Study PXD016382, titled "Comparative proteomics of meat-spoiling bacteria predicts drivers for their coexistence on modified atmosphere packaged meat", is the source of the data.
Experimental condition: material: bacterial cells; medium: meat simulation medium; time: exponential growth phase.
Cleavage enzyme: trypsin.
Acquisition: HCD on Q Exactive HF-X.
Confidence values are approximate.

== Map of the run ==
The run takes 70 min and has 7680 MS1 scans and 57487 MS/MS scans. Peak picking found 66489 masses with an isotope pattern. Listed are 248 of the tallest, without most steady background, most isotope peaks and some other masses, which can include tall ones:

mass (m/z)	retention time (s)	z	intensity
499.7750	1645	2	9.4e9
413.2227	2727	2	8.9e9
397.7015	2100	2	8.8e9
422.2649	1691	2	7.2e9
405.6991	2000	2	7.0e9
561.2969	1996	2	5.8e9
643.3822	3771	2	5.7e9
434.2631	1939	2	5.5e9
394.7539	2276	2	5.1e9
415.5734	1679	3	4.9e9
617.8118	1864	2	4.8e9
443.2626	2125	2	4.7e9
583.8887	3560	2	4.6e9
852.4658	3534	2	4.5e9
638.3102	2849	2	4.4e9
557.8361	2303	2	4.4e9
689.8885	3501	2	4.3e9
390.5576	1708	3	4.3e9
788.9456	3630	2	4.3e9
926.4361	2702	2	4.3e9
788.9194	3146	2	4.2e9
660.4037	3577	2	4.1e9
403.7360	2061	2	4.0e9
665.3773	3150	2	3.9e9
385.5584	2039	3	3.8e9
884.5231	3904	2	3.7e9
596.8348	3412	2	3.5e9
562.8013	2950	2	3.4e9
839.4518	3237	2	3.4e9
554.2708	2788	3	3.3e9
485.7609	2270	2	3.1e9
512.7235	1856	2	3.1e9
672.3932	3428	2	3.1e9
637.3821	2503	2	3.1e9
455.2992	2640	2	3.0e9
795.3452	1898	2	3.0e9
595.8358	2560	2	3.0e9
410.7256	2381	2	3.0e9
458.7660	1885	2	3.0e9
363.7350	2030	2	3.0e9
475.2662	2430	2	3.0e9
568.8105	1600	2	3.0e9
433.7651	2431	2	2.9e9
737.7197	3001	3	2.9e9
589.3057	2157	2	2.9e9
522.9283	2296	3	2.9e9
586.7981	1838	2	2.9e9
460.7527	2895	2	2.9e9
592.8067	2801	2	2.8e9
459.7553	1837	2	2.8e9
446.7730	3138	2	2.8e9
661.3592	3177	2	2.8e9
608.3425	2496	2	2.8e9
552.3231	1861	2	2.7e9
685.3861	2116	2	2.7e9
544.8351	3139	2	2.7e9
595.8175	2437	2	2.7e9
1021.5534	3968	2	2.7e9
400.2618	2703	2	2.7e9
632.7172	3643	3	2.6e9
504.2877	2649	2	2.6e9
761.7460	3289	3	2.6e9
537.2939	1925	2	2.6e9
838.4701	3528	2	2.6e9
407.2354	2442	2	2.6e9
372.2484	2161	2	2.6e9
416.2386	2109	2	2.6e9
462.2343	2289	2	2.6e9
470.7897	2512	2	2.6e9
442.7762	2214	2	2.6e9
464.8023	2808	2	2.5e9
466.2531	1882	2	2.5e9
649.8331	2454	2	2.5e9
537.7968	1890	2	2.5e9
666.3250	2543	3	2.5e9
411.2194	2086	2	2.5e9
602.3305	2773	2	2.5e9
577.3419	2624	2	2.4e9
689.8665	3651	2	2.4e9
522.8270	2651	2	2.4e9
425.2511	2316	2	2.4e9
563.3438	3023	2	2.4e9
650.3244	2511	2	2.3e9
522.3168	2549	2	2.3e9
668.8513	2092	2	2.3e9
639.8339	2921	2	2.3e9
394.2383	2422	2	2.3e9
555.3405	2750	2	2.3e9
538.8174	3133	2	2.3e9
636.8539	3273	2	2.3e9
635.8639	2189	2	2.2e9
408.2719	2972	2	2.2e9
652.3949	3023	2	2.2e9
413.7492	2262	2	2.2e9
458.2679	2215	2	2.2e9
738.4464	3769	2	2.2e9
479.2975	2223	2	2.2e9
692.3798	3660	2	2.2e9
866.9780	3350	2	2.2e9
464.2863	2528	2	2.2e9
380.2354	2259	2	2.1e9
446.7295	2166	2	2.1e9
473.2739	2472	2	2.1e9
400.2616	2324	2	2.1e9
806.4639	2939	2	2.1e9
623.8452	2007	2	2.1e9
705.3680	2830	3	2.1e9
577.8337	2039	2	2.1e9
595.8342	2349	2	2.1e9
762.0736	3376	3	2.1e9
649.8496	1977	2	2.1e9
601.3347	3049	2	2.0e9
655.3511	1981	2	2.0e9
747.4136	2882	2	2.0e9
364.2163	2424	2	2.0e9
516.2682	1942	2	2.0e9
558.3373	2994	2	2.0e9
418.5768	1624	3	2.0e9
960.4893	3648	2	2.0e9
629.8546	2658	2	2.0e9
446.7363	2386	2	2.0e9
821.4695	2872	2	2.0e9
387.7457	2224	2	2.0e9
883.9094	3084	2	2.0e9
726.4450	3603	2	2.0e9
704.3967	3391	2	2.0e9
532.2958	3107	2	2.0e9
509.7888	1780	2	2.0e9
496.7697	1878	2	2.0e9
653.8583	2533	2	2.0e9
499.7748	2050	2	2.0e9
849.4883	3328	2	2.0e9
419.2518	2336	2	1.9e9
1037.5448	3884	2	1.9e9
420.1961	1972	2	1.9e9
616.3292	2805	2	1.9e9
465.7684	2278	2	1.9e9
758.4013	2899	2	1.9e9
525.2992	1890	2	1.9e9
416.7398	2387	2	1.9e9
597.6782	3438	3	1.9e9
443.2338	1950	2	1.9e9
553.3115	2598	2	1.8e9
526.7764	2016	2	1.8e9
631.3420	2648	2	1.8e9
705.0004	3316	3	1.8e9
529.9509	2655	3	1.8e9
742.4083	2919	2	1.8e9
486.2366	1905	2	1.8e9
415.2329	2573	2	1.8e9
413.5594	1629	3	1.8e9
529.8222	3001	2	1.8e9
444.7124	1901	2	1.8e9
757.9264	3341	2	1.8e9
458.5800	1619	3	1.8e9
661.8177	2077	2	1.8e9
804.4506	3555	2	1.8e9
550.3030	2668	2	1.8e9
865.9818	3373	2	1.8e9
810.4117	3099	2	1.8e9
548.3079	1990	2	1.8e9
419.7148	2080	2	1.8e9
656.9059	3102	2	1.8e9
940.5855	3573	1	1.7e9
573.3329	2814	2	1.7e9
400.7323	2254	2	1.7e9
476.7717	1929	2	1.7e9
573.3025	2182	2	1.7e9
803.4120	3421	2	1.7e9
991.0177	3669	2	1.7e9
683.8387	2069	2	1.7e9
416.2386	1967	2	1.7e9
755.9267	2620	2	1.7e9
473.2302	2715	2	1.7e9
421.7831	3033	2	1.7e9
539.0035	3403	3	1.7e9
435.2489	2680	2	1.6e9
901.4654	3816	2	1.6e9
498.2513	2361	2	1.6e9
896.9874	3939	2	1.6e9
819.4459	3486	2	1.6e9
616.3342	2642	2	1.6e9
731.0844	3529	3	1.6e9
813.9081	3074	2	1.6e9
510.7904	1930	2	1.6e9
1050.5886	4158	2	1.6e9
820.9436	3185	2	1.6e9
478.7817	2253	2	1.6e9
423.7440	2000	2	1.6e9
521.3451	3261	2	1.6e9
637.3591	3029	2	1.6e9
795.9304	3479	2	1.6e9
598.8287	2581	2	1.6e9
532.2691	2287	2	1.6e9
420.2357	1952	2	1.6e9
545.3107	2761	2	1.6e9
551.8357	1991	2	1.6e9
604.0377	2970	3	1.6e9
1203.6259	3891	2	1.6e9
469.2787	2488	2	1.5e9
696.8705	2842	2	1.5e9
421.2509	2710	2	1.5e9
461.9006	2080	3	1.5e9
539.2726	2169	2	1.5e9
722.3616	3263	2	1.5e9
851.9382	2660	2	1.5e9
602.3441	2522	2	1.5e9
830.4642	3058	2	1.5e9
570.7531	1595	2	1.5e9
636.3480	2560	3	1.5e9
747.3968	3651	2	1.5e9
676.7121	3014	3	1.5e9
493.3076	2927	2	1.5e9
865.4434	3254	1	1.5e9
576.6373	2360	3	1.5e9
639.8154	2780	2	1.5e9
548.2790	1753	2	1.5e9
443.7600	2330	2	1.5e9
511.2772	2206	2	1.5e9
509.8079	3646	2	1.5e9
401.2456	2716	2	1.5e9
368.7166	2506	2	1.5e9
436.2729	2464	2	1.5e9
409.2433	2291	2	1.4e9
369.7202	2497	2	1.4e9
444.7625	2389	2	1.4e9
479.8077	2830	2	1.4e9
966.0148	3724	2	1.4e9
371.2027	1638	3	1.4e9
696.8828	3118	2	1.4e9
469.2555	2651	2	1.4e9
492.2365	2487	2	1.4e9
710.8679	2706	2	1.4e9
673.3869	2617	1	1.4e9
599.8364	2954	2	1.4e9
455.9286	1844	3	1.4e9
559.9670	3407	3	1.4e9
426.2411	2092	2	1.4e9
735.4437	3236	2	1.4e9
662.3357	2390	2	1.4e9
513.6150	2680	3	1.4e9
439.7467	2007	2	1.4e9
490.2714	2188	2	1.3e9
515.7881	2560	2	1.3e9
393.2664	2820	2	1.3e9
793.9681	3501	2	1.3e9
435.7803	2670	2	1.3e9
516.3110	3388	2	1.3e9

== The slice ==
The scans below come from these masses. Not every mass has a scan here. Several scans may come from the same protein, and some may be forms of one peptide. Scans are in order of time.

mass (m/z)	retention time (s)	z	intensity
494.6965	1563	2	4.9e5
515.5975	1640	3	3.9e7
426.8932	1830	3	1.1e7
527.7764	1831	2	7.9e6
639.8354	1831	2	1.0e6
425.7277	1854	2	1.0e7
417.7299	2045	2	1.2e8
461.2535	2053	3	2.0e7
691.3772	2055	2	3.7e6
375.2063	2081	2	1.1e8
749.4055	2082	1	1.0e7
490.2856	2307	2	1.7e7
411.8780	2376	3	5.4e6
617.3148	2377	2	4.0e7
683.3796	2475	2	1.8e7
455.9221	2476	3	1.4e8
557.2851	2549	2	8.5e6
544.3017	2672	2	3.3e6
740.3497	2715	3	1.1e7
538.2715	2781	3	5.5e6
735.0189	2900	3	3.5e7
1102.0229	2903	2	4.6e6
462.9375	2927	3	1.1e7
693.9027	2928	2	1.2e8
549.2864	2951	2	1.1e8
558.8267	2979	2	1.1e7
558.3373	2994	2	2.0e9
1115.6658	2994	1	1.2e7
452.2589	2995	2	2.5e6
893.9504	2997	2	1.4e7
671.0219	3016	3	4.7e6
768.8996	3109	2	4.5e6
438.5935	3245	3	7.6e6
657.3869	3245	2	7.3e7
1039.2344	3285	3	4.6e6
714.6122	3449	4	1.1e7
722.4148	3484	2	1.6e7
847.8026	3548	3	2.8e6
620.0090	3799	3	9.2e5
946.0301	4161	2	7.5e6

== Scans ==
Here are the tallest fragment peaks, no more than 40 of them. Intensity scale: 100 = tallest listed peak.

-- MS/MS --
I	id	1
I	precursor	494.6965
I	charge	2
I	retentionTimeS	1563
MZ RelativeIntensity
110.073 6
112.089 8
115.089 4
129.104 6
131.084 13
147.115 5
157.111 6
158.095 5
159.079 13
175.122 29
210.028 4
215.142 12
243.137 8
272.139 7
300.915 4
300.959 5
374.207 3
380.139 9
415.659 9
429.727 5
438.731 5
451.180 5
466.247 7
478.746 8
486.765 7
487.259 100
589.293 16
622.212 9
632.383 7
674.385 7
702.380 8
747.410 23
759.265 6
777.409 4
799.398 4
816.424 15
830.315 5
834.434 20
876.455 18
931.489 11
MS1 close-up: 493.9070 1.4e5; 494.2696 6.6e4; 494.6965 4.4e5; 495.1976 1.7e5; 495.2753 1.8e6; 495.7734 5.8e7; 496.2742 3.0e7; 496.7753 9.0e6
Top hit: no reliable match

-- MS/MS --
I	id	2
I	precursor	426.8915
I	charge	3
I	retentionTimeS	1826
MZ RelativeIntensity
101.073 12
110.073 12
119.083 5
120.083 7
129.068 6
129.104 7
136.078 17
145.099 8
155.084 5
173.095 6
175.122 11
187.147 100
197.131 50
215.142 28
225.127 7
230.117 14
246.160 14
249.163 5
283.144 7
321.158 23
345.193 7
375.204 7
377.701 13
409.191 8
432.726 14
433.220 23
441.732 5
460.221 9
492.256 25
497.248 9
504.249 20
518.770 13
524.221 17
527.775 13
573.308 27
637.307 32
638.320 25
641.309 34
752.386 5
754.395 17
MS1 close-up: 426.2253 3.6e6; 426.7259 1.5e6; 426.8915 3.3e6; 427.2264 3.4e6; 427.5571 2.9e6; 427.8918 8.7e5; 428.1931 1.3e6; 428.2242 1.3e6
Top hit: (-18.01)-ELATQIHEEAR (leaning)
From: DEAD-box ATP-dependent RNA helicase CshB (cshB, A0A1D2K914), if the peptide is right
Matched peaks: a2 at 197.131, y5 at 641.309, y8^2 at 492.256, y7-17^2 at 433.220, y5^2 at 321.158, y4 at 504.249, y6 at 754.395, y2 at 246.160, y7-18^2 at 432.726, internal-TQ at 230.117, y6^2 at 377.701, y9-18^2 at 518.770, y9^2 at 527.775, H immonium at 110.073, Q immonium at 101.073, y1 at 175.122, internal-AT-28 at 145.099, b2 at 225.127, y3 at 375.204, internal-AT at 173.095, internal-AT-18 at 155.084, y7^2 at 441.732

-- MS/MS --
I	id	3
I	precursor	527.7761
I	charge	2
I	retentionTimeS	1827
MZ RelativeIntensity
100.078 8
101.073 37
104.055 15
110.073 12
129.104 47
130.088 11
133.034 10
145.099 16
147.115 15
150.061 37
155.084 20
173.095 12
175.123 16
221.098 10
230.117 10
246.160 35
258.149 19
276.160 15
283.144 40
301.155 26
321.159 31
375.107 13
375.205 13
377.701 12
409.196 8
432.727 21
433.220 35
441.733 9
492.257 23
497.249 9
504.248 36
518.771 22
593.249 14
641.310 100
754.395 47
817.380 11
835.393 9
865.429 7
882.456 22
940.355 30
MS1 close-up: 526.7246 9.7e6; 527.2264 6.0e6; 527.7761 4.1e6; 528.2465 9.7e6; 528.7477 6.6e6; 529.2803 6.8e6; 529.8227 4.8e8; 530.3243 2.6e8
Top hit: ATQIHEEAR (confident)
From: DEAD-box ATP-dependent RNA helicase CshB (cshB, A0A1D2K914)
Matched peaks: y5 at 641.310, y6 at 754.395, b3-18 at 283.144, Q immonium at 101.073, y4 at 504.248, y7-17^2 at 433.220, y2 at 246.160, y5^2 at 321.159, b3 at 301.155, y8^2 at 492.257, parent-18^2 at 518.771, y7 at 882.456, y7-18^2 at 432.727, b2-18 at 155.084, y1 at 175.123, a2 at 145.099, y3 at 375.205, y6^2 at 377.701, H immonium at 110.073, b2 at 173.095, internal-TQ at 230.117, y7^2 at 441.733, y7-17 at 865.429

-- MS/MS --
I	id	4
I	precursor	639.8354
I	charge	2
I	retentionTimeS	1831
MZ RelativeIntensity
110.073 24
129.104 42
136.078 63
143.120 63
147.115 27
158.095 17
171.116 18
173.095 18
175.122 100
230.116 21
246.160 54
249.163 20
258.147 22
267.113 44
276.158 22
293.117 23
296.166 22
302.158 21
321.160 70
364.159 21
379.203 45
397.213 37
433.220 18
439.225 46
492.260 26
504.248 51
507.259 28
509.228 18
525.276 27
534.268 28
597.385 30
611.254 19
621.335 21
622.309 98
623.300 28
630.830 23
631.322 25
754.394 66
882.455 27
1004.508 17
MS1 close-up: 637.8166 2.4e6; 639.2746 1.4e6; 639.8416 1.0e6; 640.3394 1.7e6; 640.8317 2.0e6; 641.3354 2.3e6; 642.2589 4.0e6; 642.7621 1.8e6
Relative to scan 3, the neutral mass is about 224.12 Da heavier. The peaks in common include that scan's y1, y2, y4, y5^2, y6, y7 and y8^2. Shifted by that mass: that scan's b2 to 397.213 (b4 here), b3 to 525.276 (b5 here).
Top hit: (-18.01)-ELATQIHEEAR (leaning)
From: DEAD-box ATP-dependent RNA helicase CshB (cshB, A0A1D2K914), if the peptide is right
Matched peaks: y1 at 175.122, y5^2 at 321.160, y6 at 754.394, y2 at 246.160, y4 at 504.248, b4-18 at 379.203, internal-HE at 267.113, b4 at 397.213, y5-18 at 623.300, b5-18 at 507.259, y7 at 882.455, b5 at 525.276, y8^2 at 492.260, parent-17^2 at 631.322, H immonium at 110.073, parent-18^2 at 630.830, b3 at 296.166, internal-TQ at 230.116, b6-17 at 621.335, internal-AT at 173.095, y7-17^2 at 433.220, y1-17 at 158.095

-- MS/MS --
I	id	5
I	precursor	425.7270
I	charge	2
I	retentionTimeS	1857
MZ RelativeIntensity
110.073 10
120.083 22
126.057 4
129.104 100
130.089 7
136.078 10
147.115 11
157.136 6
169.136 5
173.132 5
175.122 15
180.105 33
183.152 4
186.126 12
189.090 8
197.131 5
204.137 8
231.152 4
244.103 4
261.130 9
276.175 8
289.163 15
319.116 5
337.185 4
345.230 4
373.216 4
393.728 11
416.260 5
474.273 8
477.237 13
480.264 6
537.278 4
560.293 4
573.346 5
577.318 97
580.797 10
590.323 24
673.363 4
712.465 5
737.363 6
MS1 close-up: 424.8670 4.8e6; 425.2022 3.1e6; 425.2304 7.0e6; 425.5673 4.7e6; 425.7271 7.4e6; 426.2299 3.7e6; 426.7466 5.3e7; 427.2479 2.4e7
Top hit: LM(+15.99)IGGTDK (fairly confident)
From: DEAD-box ATP-dependent RNA helicase CshB (cshB, A0A1D2K914)
Matched peaks: y1-18 at 129.104, y6 at 590.323, y5 at 477.237, y1 at 147.115, parent-64^2 at 393.728, b2 at 261.130, y1-17 at 130.089, y7 at 737.363, b2-64 at 197.131, y7-64 at 673.363

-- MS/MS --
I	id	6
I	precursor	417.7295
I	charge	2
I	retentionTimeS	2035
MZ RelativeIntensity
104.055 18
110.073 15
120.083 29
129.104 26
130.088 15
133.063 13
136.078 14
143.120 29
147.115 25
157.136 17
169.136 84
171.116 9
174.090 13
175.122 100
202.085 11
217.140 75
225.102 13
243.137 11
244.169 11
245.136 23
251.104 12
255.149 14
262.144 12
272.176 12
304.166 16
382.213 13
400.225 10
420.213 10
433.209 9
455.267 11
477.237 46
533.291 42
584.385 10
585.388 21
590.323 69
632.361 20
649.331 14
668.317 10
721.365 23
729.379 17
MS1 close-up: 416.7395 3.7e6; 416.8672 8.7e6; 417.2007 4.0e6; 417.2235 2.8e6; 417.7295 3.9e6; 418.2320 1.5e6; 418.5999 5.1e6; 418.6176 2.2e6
Compared with scan 5, the neutral mass is about 16.00 Da lighter. The peaks in common include that scan's y1, y5 and y6. Moved by the same mass: that scan's b2 to 245.136, y7 to 721.365.
Top hit: LMIGGTDK (confident)
From: DEAD-box ATP-dependent RNA helicase CshB (cshB, A0A1D2K914)
Matched peaks: a2 at 217.140, y6 at 590.323, y5 at 477.237, y1-18 at 129.104, y1 at 147.115, b2 at 245.136, y7 at 721.365, M immonium at 104.055, y1-17 at 130.088, y2 at 262.144, y4 at 420.213

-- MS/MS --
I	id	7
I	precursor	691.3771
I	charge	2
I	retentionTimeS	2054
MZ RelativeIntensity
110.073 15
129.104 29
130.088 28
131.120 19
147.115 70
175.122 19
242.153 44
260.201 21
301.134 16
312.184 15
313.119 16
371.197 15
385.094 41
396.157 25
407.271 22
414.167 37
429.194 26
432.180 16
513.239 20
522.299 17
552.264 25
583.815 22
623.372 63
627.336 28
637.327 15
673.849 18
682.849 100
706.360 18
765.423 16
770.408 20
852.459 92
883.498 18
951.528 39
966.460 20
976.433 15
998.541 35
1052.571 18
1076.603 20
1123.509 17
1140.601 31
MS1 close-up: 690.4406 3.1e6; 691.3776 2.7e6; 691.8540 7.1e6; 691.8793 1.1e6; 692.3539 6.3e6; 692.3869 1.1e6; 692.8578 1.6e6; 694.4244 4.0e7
Top hit: IQEQLM(+15.99)PTIHR (confident)
From: DEAD-box ATP-dependent RNA helicase CshB (cshB, A0A1D2K914)
Matched peaks: y5 at 623.372, b2 at 242.153, y9 at 1140.601, y6 at 770.408, y9-64 at 1076.603, y1 at 175.122, b9-18 at 1052.571, y7 at 883.498, b3 at 371.197, y2 at 312.184, H immonium at 110.073
Likely co-fragmented peptide: ESNTVSKDDFIK (2+, m/z 691.85): y1 at 147.115, y2 at 260.201, y3 at 407.271, b4 at 432.180, y4 at 522.299, y5 at 637.327, y6 at 765.423, y7 at 852.459, y8 at 951.528, b9 at 976.433, b10 at 1123.509

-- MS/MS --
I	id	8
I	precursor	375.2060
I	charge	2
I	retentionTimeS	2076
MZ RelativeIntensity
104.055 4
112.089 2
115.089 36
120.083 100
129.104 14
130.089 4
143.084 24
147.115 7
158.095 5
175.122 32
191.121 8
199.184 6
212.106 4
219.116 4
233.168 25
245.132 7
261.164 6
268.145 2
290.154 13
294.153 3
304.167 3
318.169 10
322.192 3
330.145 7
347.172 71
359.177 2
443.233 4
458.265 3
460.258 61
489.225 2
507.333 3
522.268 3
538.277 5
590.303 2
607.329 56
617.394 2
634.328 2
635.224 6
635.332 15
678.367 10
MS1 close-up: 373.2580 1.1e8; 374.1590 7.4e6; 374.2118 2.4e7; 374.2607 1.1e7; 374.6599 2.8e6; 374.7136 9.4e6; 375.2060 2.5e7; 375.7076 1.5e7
Top hit: AAFLGDR (confident)
From: phosphoenolpyruvate--glycerone phosphotransferase (dhaL, A0A1D2KTQ8)
Matched peaks: F immonium at 120.083, y3 at 347.172, b5 at 460.258, y5 at 607.329, a2 at 115.089, y1 at 175.122, internal-FL-28 at 233.168, b2 at 143.084, b3 at 290.154, y6 at 678.367, internal-AF-28 at 191.121, y3-17 at 330.145, internal-FL at 261.164, y1-17 at 158.095, y4-17 at 443.233, internal-AF at 219.116, y5^2 at 304.167, y5-17 at 590.303, R-17 immonium at 112.089

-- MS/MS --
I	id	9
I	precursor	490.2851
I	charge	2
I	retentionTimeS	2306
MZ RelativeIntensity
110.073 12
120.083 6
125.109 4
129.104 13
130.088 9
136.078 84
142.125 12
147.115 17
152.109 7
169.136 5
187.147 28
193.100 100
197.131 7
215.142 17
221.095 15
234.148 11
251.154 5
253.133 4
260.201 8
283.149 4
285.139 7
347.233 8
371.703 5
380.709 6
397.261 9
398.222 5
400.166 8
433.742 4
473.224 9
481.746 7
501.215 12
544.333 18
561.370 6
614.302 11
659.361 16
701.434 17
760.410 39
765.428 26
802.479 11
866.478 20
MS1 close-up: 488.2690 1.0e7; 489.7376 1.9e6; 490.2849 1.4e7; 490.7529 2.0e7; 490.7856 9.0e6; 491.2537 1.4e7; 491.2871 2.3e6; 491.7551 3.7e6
Top hit: LTGM(+15.99)TLLSK (confident)
From: phosphoenolpyruvate--glycerone phosphotransferase (dhaL, A0A1D2KTQ8)
Matched peaks: a2 at 187.147, y7 at 765.428, y8 at 866.478, b2 at 215.142, y7-64 at 701.434, y1 at 147.115, y1-18 at 129.104, y2 at 234.148, y8-64 at 802.479, y1-17 at 130.088, y3 at 347.233, b2-18 at 197.131, y5 at 561.370, y8^2 at 433.742

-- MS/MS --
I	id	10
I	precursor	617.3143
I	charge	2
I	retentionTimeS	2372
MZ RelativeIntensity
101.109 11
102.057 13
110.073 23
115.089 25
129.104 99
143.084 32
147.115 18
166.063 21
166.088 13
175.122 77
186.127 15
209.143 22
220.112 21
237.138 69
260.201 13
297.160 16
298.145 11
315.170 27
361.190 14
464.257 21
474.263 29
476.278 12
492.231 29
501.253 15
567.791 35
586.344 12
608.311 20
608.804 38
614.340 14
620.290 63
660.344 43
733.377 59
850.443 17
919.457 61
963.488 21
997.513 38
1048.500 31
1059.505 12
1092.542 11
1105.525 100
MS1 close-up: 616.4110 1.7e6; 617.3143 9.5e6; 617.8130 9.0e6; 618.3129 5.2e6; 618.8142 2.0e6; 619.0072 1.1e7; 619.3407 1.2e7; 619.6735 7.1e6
Top hit: KGEWIQMADR (confident)
From: DEAD-box ATP-dependent RNA helicase CshB (cshB, A0A1D2K914)
Matched peaks: y9 at 1105.525, y1 at 175.122, y5 at 620.290, y7 at 919.457, y6 at 733.377, parent-17^2 at 608.804, y8 at 1048.500, y4 at 492.231, b3 at 315.170, parent-18^2 at 608.311, b3-18 at 297.160, b4 at 501.253, b2 at 186.127, y3 at 361.190, b5 at 614.340, E immonium at 102.057, b9 at 1059.505, a5 at 586.344, a1 at 101.109, b3-17 at 298.145

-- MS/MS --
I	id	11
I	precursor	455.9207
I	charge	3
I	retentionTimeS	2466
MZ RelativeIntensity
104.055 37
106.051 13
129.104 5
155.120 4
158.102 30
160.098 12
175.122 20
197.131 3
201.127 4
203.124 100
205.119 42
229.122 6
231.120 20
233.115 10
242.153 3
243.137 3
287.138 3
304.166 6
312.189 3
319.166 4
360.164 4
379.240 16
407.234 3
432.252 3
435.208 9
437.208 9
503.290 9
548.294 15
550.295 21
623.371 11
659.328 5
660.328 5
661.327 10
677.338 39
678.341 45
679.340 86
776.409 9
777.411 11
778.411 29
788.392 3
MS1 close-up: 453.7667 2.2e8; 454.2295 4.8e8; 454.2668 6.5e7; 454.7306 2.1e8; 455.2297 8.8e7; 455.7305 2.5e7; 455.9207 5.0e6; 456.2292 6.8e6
Relative to scan 7, the neutral mass is about 16.00 Da lighter. The peaks in common include that scan's b2, y1 and y5.
Top hit: IQEQLMPTIHR (fairly confident)
From: DEAD-box ATP-dependent RNA helicase CshB (cshB, A0A1D2K914)
Matched peaks: M immonium at 104.055, y1 at 175.122, y5 at 623.371, y5^2 at 312.189, b2 at 242.153

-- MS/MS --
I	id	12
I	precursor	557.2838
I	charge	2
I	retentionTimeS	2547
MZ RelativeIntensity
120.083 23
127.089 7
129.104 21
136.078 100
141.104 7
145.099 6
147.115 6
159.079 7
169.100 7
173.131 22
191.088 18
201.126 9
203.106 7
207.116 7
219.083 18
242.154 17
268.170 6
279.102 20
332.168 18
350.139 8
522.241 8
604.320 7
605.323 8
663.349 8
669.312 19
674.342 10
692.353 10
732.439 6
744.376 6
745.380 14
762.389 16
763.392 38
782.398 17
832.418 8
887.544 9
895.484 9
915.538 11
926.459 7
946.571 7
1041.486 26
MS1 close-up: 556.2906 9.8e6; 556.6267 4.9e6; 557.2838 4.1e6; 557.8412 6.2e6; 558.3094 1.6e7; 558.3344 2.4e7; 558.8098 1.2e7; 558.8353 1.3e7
Top hit: M(+15.99)ALIFC(+57.02)NTK (confident)
From: DEAD-box ATP-dependent RNA helicase CshB (cshB, A0A1D2K914)
Matched peaks: F immonium at 120.083, y1-18 at 129.104, y5 at 669.312, b2 at 219.083, b3 at 332.168, a2 at 191.088, y6 at 782.398, y7 at 895.484, y4 at 522.241, y1 at 147.115, b3-64 at 268.170

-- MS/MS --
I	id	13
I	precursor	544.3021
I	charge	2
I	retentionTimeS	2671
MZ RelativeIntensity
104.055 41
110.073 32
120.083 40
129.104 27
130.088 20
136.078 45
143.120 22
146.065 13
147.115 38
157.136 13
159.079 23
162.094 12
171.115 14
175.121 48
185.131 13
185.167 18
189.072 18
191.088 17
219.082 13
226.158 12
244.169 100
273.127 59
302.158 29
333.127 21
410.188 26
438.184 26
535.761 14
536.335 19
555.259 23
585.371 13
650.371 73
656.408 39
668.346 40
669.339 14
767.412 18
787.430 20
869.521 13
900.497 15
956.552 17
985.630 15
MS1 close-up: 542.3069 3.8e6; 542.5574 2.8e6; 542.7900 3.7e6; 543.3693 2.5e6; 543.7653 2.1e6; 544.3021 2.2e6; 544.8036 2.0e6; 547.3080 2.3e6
Top hit: MSNVALLDPK (confident)
From: Large ribosomal subunit protein uL24 (rplX, A0A1D2JVC5)
Matched peaks: y2 at 244.169, M immonium at 104.055, y6 at 656.408, y1 at 147.115, y1-18 at 129.104, b3 at 333.127, y1-17 at 130.088, a2 at 191.088, y9 at 956.552, y8 at 869.521, y5 at 585.371, b2 at 219.082, y2-18 at 226.158

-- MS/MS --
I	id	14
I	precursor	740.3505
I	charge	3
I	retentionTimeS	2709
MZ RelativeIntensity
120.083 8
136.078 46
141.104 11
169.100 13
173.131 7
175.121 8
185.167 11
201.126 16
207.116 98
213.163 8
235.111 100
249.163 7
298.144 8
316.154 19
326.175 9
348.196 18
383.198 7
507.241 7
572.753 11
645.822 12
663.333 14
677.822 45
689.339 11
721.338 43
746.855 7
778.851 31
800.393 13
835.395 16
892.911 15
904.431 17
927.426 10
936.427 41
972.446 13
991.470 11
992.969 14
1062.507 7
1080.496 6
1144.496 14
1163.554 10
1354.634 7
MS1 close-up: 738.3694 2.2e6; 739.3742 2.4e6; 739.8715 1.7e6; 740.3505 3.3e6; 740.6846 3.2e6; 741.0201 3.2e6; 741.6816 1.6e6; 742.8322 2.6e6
Top hit: AYLSDLDSPIGDGDHGVNM(+15.99)AR (confident)
From: phosphoenolpyruvate--glycerone phosphotransferase (dhaL, A0A1D2KTQ8)
Matched peaks: b2 at 235.111, a2 at 207.116, Y immonium at 136.078, y13^2 at 677.822, y14^2 at 721.338, y18^2 at 936.427, b15^2 at 778.851, internal-LSD at 316.154, b3 at 348.196, y18-64^2 at 904.431, y16^2 at 835.395, internal-LS at 201.126, y17^2 at 892.911, y11 at 1144.496, y19^2 at 992.969, y9 at 972.446, y7 at 800.393, y13-64^2 at 645.822, y14-64^2 at 689.339, y11^2 at 572.753, y18-18^2 at 927.426, y1 at 175.121, internal-LSD-18 at 298.144, internal-PIGD at 383.198, y4 at 507.241, y13 at 1354.634, internal-LS-28 at 173.131, y11-64 at 1080.496

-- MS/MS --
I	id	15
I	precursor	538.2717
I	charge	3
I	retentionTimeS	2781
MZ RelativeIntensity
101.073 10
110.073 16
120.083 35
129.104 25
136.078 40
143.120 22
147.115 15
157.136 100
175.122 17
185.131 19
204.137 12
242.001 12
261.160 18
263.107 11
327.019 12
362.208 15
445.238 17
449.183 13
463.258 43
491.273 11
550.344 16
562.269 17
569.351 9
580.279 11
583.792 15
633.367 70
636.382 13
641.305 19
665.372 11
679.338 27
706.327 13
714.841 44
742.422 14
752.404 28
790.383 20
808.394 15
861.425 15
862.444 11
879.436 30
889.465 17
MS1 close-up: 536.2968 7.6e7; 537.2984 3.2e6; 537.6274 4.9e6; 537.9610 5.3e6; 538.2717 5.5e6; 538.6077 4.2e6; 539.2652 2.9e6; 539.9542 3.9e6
Top hit: AIFDYNHSDIYVR (confident)
From: Uncharacterized protein (CNY62_12665, A0A1D2K4U7)
Matched peaks: a2 at 157.136, y11^2 at 714.841, Y immonium at 136.078, F immonium at 120.083, y6 at 752.404, b2 at 185.131, y10^2 at 641.305, y7^2 at 445.238, y1 at 175.122, y7 at 889.465, H immonium at 110.073, y4 at 550.344, y9^2 at 583.792, b6-18 at 706.327, y5 at 665.372, internal-FD at 263.107

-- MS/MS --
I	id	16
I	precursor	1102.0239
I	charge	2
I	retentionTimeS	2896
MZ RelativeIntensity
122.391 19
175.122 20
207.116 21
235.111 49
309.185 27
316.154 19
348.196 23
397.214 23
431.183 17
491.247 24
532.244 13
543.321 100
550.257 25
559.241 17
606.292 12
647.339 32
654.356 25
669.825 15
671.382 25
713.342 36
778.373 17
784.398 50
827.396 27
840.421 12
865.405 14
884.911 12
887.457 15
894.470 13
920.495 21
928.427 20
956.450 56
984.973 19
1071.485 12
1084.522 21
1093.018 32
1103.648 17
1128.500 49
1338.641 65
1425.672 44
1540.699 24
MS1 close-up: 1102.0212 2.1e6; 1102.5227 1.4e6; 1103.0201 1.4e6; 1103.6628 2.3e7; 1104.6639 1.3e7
Compared with scan 14, this peptide measures about 16.00 Da lighter. Shared peaks include scan 14's b2, b3 and y1. Shifted by that mass: that scan's y4 to 491.247, y7 to 784.398, y9 to 956.450, y11 to 1128.500, y13 to 1338.641.
Top hit: AYLSDLDSPIGDGDHGVNMAR (confident)
From: phosphoenolpyruvate--glycerone phosphotransferase (dhaL, A0A1D2KTQ8)
Matched peaks: y13 at 1338.641, y9 at 956.450, y7 at 784.398, y11 at 1128.500, b2 at 235.111, y14 at 1425.672, y14^2 at 713.342, y6 at 647.339, parent-18^2 at 1093.018, y16^2 at 827.396, b5 at 550.257, y4 at 491.247, y15 at 1540.699, b3 at 348.196, a2 at 207.116, y18^2 at 928.427, y1 at 175.122, y19^2 at 984.973, internal-LSD at 316.154, b7 at 778.373, internal-SDLD at 431.183, y13^2 at 669.825, b8 at 865.405, b5-18 at 532.244, y10 at 1071.485, y17^2 at 884.911

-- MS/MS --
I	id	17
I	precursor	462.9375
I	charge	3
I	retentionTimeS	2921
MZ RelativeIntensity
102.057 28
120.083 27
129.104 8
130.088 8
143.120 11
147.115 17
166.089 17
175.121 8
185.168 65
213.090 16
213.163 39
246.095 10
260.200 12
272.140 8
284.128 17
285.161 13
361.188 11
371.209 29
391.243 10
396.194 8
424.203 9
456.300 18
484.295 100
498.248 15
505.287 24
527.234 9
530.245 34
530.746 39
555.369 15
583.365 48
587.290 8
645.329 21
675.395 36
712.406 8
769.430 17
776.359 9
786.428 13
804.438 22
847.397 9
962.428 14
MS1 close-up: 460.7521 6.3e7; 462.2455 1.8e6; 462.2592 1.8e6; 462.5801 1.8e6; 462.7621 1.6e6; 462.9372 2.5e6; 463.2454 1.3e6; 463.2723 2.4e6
Top hit: DRVIVEGINMIK (confident)
From: Large ribosomal subunit protein uL24 (rplX, A0A1D2JVC5)
Matched peaks: b4 at 484.295, internal-VI-28 at 185.168, b5 at 583.365, internal-VI at 213.163, y6 at 675.395, b3 at 371.209, E immonium at 102.057, y4 at 505.287, y7 at 804.438, a4 at 456.300, y1 at 147.115, b7 at 769.430, a5 at 555.369, y7-18 at 786.428, internal-GIN at 285.161, y2 at 260.200, internal-NM at 246.095, y3 at 391.243, y1-18 at 129.104, y1-17 at 130.088, b2 at 272.140, b6 at 712.406

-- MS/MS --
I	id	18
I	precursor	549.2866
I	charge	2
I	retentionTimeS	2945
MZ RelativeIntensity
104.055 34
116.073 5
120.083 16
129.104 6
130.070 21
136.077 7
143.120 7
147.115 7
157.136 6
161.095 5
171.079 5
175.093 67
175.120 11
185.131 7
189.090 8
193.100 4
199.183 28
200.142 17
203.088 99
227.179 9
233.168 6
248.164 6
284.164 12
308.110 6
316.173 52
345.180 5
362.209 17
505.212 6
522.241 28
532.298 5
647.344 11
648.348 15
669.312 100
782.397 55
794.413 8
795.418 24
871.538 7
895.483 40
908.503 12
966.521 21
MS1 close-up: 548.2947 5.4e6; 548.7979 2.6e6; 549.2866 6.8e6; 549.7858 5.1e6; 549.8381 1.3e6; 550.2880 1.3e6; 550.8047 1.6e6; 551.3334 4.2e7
Relative to scan 12, the neutral mass is about 15.99 Da lighter. Recurring here: scan 12's y1, y4, y5, y6 and y7. Moved by the same mass: scan 12's b2 to 203.088, b3 to 316.173.
Top hit: MALIFC(+57.02)NTK (confident)
From: DEAD-box ATP-dependent RNA helicase CshB (cshB, A0A1D2K914)
Matched peaks: y5 at 669.312, b2 at 203.088, a2 at 175.093, y6 at 782.397, b3 at 316.173, y7 at 895.483, M immonium at 104.055, y4 at 522.241, internal-LI-28 at 199.183, y8 at 966.521, y3 at 362.209, F immonium at 120.083, internal-LI at 227.179, y1 at 147.115, internal-AL at 185.131, y4-17 at 505.212, y1-18 at 129.104, internal-FC(+57.02) at 308.110, internal-AL-28 at 157.136, y2 at 248.164, y3-17 at 345.180

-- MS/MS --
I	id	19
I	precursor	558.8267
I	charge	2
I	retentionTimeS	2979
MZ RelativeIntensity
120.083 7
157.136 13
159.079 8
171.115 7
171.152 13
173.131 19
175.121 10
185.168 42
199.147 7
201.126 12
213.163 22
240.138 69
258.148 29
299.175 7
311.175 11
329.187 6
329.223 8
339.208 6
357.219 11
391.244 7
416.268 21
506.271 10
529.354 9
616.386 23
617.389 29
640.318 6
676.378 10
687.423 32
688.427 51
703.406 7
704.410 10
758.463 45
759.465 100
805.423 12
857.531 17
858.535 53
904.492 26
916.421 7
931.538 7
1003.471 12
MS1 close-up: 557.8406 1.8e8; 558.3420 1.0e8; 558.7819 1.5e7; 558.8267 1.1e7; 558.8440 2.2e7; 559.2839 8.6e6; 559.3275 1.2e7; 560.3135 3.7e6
Top hit: VIVEGIN(+0.98)MIK (leaning)
From: Large ribosomal subunit protein uL24 (rplX, A0A1D2JVC5), if the peptide is right
Matched peaks: a2 at 185.168, y8 at 904.492, b2 at 213.163, y7 at 805.423, y6 at 676.378, y4 at 506.271, y3 at 391.244

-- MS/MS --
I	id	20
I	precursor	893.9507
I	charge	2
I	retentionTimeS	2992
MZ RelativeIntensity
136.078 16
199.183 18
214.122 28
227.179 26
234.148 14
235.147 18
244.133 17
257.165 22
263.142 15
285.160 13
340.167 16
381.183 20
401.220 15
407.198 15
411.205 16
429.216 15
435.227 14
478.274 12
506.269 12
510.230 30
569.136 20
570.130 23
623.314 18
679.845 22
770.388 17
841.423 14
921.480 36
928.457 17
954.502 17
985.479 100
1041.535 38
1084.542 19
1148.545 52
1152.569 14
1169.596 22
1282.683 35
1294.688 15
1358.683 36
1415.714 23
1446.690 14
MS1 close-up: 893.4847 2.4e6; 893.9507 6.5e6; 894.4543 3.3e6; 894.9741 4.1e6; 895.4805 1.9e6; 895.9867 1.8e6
Top hit: VGGASGPLYGSAFIEM(+15.99)SK (confident)
From: phosphoenolpyruvate--glycerone phosphotransferase (dhaL, A0A1D2KTQ8)
Matched peaks: y9 at 985.479, y10 at 1148.545, y9-64 at 921.480, y12 at 1358.683, y4 at 510.230, b3 at 214.122, y13 at 1415.714, y12^2 at 679.845, a4 at 257.165, y3 at 381.183, y10-64 at 1084.542, y5 at 623.314, y6 at 770.388, y8 at 928.457, b6-18 at 411.205, Y immonium at 136.078, a6 at 401.220, y12-64 at 1294.688, b6 at 429.216, y7 at 841.423, y2 at 234.148, b4 at 285.160
Likely co-fragmented peptide: VYSGVLQSGSYVLNSSK (2+, m/z 894.47): b2 at 263.142, b4 at 407.198, y4 at 435.227, b5 at 506.269, y9 at 954.502, y10 at 1041.535, y11 at 1169.596, y12 at 1282.683

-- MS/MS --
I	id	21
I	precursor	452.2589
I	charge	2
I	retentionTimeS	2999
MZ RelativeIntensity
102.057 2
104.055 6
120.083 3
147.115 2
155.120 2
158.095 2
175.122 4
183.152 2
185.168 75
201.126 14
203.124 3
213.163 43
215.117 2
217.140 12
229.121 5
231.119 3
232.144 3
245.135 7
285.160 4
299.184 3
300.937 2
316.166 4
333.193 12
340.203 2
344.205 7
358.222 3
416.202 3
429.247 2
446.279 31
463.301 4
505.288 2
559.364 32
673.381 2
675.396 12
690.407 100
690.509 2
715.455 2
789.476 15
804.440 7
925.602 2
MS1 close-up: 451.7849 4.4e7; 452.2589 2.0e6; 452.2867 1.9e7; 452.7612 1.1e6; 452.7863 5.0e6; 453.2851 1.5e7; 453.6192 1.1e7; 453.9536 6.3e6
Compared with scan 17, this peptide measures about 483.29 Da lighter. Recurring here: scan 17's y1, y4, y6 and y7. Shifted by that mass: scan 17's b6 to 229.121 (b2 here).
Top hit: VEGINMIK (leaning)
From: Large ribosomal subunit protein uL24 (rplX, A0A1D2JVC5), if the peptide is right
Matched peaks: a2 at 201.126, y6 at 675.396, y7 at 804.440, M immonium at 104.055, b2 at 229.121, y4 at 505.288, y1 at 147.115, E immonium at 102.057

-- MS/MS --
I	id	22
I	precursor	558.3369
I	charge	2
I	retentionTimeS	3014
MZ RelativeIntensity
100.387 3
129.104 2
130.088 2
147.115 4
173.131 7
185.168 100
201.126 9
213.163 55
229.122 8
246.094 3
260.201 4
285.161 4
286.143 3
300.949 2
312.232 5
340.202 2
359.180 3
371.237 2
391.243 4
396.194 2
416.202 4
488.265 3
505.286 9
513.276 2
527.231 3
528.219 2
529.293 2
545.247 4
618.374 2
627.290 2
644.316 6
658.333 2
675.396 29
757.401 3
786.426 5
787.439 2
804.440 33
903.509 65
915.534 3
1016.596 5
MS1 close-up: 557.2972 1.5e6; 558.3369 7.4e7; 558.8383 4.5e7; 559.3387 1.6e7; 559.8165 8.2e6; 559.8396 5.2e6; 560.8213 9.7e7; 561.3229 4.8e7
Compared with scan 17, this peptide measures about 271.13 Da lighter. Shared peaks include that scan's y1, y2, y3, y4, y6 and y7. Shifted by that mass: scan 17's b4 to 213.163 (b2 here), b5 to 312.232 (b3 here).
Top hit: VIVEGINMIK (confident)
From: Large ribosomal subunit protein uL24 (rplX, A0A1D2JVC5)
Matched peaks: a2 at 185.168, y8 at 903.509, b2 at 213.163, y7 at 804.440, y6 at 675.396, internal-VE-28 at 201.126, y4 at 505.286, internal-VE at 229.122, y7-18 at 786.426, y9 at 1016.596, b3 at 312.232, y1 at 147.115, internal-GIN at 285.161, y3 at 391.243, y2 at 260.201, internal-GINM at 416.202, internal-INM at 359.180, internal-NM at 246.094, internal-VEG at 286.143, y4-17 at 488.265, y1-18 at 129.104, y5 at 618.374, y1-17 at 130.088

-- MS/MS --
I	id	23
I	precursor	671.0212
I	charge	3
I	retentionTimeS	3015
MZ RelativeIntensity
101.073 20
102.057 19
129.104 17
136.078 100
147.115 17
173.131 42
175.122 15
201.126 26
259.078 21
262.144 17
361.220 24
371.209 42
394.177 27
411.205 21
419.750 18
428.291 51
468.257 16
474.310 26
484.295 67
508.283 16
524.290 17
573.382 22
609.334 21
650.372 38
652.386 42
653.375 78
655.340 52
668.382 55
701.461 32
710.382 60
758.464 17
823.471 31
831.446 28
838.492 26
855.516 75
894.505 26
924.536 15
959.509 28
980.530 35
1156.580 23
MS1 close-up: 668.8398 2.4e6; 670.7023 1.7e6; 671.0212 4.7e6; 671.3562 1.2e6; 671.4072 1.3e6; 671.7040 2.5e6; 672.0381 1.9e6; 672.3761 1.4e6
Top hit: SLEKNELSSEAITTFVDK (fairly confident)
From: phosphoenolpyruvate--glycerone phosphotransferase (dhaL, A0A1D2KTQ8)
Matched peaks: y6 at 710.382, a2 at 173.131, y7 at 823.471, b2 at 201.126, y8 at 894.505, y5 at 609.334, E immonium at 102.057, y1 at 147.115, y1-18 at 129.104, y2 at 262.144, y4 at 508.283

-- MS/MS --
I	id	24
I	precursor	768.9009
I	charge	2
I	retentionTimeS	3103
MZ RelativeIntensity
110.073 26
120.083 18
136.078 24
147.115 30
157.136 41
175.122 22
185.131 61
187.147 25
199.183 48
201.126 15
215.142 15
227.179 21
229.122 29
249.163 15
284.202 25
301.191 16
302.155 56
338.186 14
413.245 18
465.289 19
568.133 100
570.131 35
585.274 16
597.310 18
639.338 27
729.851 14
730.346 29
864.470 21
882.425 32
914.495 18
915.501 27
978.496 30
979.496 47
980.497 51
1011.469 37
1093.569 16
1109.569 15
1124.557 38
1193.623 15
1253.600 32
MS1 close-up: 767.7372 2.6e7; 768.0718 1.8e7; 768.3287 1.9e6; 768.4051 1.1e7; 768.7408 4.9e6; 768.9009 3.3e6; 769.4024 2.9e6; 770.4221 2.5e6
Top hit: ALVELENEGMIYR (confident)
From: GntR family transcriptional regulator (CNY62_00315, A0A1D2LK43)
Matched peaks: b2 at 185.131, a2 at 157.136, y9 at 1124.557, y8 at 1011.469, y7 at 882.425, y10 at 1253.600, y5 at 639.338, b3 at 284.202, Y immonium at 136.078, y1 at 175.122, b4 at 413.245, y2 at 338.186

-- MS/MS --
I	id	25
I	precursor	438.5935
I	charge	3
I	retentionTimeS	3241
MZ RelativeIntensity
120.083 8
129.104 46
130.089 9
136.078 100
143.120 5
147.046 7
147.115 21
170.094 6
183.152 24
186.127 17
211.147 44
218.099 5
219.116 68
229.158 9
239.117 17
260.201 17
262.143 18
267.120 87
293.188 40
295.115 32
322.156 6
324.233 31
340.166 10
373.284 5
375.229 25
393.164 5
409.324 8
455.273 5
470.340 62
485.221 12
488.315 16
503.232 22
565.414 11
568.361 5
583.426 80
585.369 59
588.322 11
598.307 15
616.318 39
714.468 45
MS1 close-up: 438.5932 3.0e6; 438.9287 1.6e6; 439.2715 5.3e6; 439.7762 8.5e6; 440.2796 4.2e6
Top hit: THTYLLPLLDK (confident)
From: DEAD-box ATP-dependent RNA helicase CshB (cshB, A0A1D2K914)
Matched peaks: Y immonium at 136.078, y5 at 585.369, y1-18 at 129.104, y5^2 at 293.188, b5 at 616.318, internal-LLP at 324.233, y3 at 375.229, b4 at 503.232, y1 at 147.115, y2 at 262.143, b2 at 239.117, y4 at 488.315, b5-18 at 598.307, b4-18 at 485.221, a5 at 588.322, b3 at 340.166, y1-17 at 130.089, b3-18 at 322.156

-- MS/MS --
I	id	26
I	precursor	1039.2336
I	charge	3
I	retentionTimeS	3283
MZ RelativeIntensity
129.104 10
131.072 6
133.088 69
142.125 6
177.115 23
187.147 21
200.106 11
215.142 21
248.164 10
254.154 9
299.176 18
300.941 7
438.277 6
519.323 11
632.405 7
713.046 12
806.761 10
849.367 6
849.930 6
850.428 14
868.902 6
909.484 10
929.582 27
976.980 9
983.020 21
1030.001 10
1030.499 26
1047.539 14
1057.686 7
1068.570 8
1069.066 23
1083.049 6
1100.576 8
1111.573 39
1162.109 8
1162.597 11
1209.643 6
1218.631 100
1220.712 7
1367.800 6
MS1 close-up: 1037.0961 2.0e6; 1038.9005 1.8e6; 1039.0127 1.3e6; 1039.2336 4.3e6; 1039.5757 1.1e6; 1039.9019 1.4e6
Top hit: none found

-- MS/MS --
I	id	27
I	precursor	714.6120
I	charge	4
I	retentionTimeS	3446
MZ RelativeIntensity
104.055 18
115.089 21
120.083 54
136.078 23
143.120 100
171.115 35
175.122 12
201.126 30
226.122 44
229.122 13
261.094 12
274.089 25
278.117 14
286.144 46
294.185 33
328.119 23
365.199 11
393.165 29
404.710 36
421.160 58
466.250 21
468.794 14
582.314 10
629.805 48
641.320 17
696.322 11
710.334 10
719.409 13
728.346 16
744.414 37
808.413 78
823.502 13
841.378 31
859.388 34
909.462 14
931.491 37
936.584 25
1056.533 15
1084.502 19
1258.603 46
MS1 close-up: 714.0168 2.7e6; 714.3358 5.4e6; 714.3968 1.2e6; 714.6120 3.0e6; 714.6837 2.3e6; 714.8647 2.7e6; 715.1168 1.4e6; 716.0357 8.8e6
Top hit: GIDIEGASHVINYNLPDDPDFFIHR via the M+1 peak (fairly confident)
From: DEAD-box ATP-dependent RNA helicase CshB (cshB, A0A1D2K914)
Matched peaks: a2 at 143.120, F immonium at 120.083, y10^2 at 629.805, y10 at 1258.603, b3 at 286.144, y7 at 931.491, b2 at 171.115, Y immonium at 136.078, internal-PDD at 328.119, y7^2 at 466.250, y17^2 at 1056.533, y5 at 719.409, y1 at 175.122

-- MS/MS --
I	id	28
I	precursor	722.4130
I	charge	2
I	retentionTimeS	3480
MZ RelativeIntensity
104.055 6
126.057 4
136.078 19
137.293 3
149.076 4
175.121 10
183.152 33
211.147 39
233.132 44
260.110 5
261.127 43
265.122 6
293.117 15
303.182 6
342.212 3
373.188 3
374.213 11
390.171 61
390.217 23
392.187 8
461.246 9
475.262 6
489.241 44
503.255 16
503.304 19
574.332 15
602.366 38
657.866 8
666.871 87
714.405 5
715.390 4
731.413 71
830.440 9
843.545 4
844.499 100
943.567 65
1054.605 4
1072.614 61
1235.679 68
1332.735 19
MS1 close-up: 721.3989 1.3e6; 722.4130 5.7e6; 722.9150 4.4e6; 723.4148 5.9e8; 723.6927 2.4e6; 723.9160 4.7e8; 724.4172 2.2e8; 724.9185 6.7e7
Top hit: MQNNIQSILALAK (tentative)
From: Uncharacterized protein (BTBSAS_50128, A0A1D2KK11), if the peptide is right
Matched peaks: M immonium at 104.055, b2 at 260.110, y8 at 843.545

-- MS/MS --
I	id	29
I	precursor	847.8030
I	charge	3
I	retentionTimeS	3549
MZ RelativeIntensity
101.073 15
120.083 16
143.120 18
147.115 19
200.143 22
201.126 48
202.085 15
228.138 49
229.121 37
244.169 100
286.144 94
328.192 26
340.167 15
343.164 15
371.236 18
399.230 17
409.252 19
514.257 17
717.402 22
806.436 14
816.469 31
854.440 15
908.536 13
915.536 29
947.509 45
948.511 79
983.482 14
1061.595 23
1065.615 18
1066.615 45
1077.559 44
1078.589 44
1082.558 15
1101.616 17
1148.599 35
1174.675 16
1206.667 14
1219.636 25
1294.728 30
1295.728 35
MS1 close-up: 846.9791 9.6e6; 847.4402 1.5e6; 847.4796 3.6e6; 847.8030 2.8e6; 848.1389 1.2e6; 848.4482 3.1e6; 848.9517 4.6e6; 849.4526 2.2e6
Top hit: no confident match

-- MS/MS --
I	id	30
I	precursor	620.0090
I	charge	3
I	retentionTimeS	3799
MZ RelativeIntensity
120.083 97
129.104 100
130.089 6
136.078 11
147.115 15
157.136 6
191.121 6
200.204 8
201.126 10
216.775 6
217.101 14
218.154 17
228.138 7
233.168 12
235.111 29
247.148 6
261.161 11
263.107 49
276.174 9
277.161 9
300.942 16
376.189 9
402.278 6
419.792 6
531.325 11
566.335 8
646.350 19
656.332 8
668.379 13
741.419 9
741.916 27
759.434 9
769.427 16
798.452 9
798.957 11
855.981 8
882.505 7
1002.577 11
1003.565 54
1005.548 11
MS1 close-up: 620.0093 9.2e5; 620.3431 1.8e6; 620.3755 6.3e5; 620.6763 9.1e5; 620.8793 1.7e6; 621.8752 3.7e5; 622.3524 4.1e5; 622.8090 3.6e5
Top hit: FDIFGFKPFIN(+0.98)EAIAK (confident)
From: DEAD-box ATP-dependent RNA helicase CshB (cshB, A0A1D2K914)
Matched peaks: y1-18 at 129.104, F immonium at 120.083, y9 at 1003.565, b2 at 263.107, a2 at 235.111, y13^2 at 741.916, y6 at 646.350, y2 at 218.154, y1 at 147.115, y12^2 at 668.379, internal-IF-28 at 233.168, internal-IF at 261.161, y5 at 531.325, y14^2+i at 798.957, y2-17 at 201.126, internal-FK at 276.174, y7 at 759.434, y7-18 at 741.419, b3 at 376.189, y14^2 at 798.452, y10^2 at 566.335, y15^2 at 855.981, y4 at 402.278, y1-17 at 130.089

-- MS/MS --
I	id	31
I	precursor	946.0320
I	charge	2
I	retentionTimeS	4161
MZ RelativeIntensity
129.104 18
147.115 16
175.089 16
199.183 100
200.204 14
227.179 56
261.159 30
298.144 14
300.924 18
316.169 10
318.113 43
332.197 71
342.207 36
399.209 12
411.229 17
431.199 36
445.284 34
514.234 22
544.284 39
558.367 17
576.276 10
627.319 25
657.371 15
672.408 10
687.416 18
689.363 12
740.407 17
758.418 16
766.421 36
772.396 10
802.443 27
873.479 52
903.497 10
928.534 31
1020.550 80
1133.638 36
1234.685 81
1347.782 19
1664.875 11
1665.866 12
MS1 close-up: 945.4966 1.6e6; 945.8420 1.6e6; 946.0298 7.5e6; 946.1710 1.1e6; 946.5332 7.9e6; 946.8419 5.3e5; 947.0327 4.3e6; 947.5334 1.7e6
Top hit: LIDW(+15.99)LTLFADELIANK (fairly confident)
From: phosphoenolpyruvate--glycerone phosphotransferase (dhaL, A0A1D2KTQ8)
Matched peaks: a2 at 199.183, y11 at 1234.685, y9 at 1020.550, y3 at 332.197, b2 at 227.179, y8 at 873.479, internal-DW(+15.99) at 318.113, b4 at 544.284, y10 at 1133.638, internal-IDW(+15.99) at 431.199, b3 at 342.207, y13-18^2 at 766.421, y4 at 445.284, y2 at 261.159, y7 at 802.443, y12 at 1347.782, y1-18 at 129.104, y6 at 687.416, b6-18 at 740.407, y5 at 558.367, y1 at 147.115, b6 at 758.418, b5 at 657.371, y14+i at 1665.866, y14 at 1664.875, internal-W(+15.99)L at 316.169

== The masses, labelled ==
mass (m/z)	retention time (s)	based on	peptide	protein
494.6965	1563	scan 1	unlabelled	-
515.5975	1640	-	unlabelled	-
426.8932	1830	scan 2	(-18.01)-ELATQIHEEAR (uncertain)	cshB, if the peptide is right
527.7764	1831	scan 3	ATQIHEEAR	cshB
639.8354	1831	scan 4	(-18.01)-ELATQIHEEAR (uncertain)	cshB, if the peptide is right
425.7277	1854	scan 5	LM(+15.99)IGGTDK	cshB
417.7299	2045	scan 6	LMIGGTDK	cshB
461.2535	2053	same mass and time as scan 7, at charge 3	IQEQLM(+15.99)PTIHR	cshB
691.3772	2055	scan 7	IQEQLM(+15.99)PTIHR	cshB
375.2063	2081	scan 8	AAFLGDR	dhaL
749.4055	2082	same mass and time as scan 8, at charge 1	AAFLGDR	dhaL
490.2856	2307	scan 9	LTGM(+15.99)TLLSK	dhaL
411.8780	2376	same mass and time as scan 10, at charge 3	KGEWIQMADR	cshB
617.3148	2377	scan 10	KGEWIQMADR	cshB
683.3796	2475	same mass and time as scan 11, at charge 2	IQEQLMPTIHR	cshB
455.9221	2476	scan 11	IQEQLMPTIHR	cshB
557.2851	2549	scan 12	M(+15.99)ALIFC(+57.02)NTK	cshB
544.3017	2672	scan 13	MSNVALLDPK	rplX
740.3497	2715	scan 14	AYLSDLDSPIGDGDHGVNM(+15.99)AR	dhaL
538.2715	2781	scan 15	AIFDYNHSDIYVR	Uncharacterized protein (A0A1D2K4U7)
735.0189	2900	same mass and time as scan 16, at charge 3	AYLSDLDSPIGDGDHGVNMAR	dhaL
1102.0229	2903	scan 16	AYLSDLDSPIGDGDHGVNMAR	dhaL
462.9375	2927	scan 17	DRVIVEGINMIK	rplX
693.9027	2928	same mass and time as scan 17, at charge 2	DRVIVEGINMIK	rplX
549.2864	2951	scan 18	MALIFC(+57.02)NTK	cshB
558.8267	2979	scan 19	VIVEGIN(+0.98)MIK (uncertain)	rplX, if the peptide is right
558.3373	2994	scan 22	VIVEGINMIK	rplX
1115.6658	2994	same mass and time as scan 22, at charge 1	VIVEGINMIK	rplX
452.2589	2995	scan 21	VEGINMIK (uncertain)	rplX, if the peptide is right
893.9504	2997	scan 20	VGGASGPLYGSAFIEM(+15.99)SK	dhaL
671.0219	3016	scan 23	SLEKNELSSEAITTFVDK	dhaL
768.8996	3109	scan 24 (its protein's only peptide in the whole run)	ALVELENEGMIYR	GntR family transcriptional regulator (A0A1D2LK43) (rests on one peptide)
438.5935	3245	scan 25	THTYLLPLLDK	cshB
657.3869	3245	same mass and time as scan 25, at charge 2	THTYLLPLLDK	cshB
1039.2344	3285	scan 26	unlabelled	-
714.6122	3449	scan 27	GIDIEGASHVINYNLPDDPDFFIHR via the M+1 peak	cshB
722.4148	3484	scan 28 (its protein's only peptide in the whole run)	MQNNIQSILALAK (uncertain)	Uncharacterized protein (A0A1D2KK11), if the peptide is right (rests on one peptide)
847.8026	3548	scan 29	unlabelled	-
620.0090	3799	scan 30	FDIFGFKPFIN(+0.98)EAIAK	cshB
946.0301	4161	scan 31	LIDW(+15.99)LTLFADELIANK	dhaL

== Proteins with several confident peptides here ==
- Scans 3, 5, 6, 7, 10, 11, 12, 18, 25, 27 and 30: 8 peptides of DEAD-box ATP-dependent RNA helicase CshB (cshB, A0A1D2K914). These scans cover residues 8-23, 32-42, 57-67, 87-95, 109-116, 248-256, 309-333 and 375-384 of its 447 residues. Scans 2 and 4 may belong here too.
- Scans 8, 9, 14, 16, 20, 23 and 31: 6 peptides of phosphoenolpyruvate--glycerone phosphotransferase (dhaL, A0A1D2KTQ8). These scans cover residues 7-43, 66-92, 137-154 and 165-171 of its 198 residues.
- Scans 13, 17 and 22: 3 peptides of Large ribosomal subunit protein uL24 (rplX, A0A1D2JVC5). These scans cover residues 31-42 and 65-74 of its 102 residues. Scans 19 and 21 may belong here too.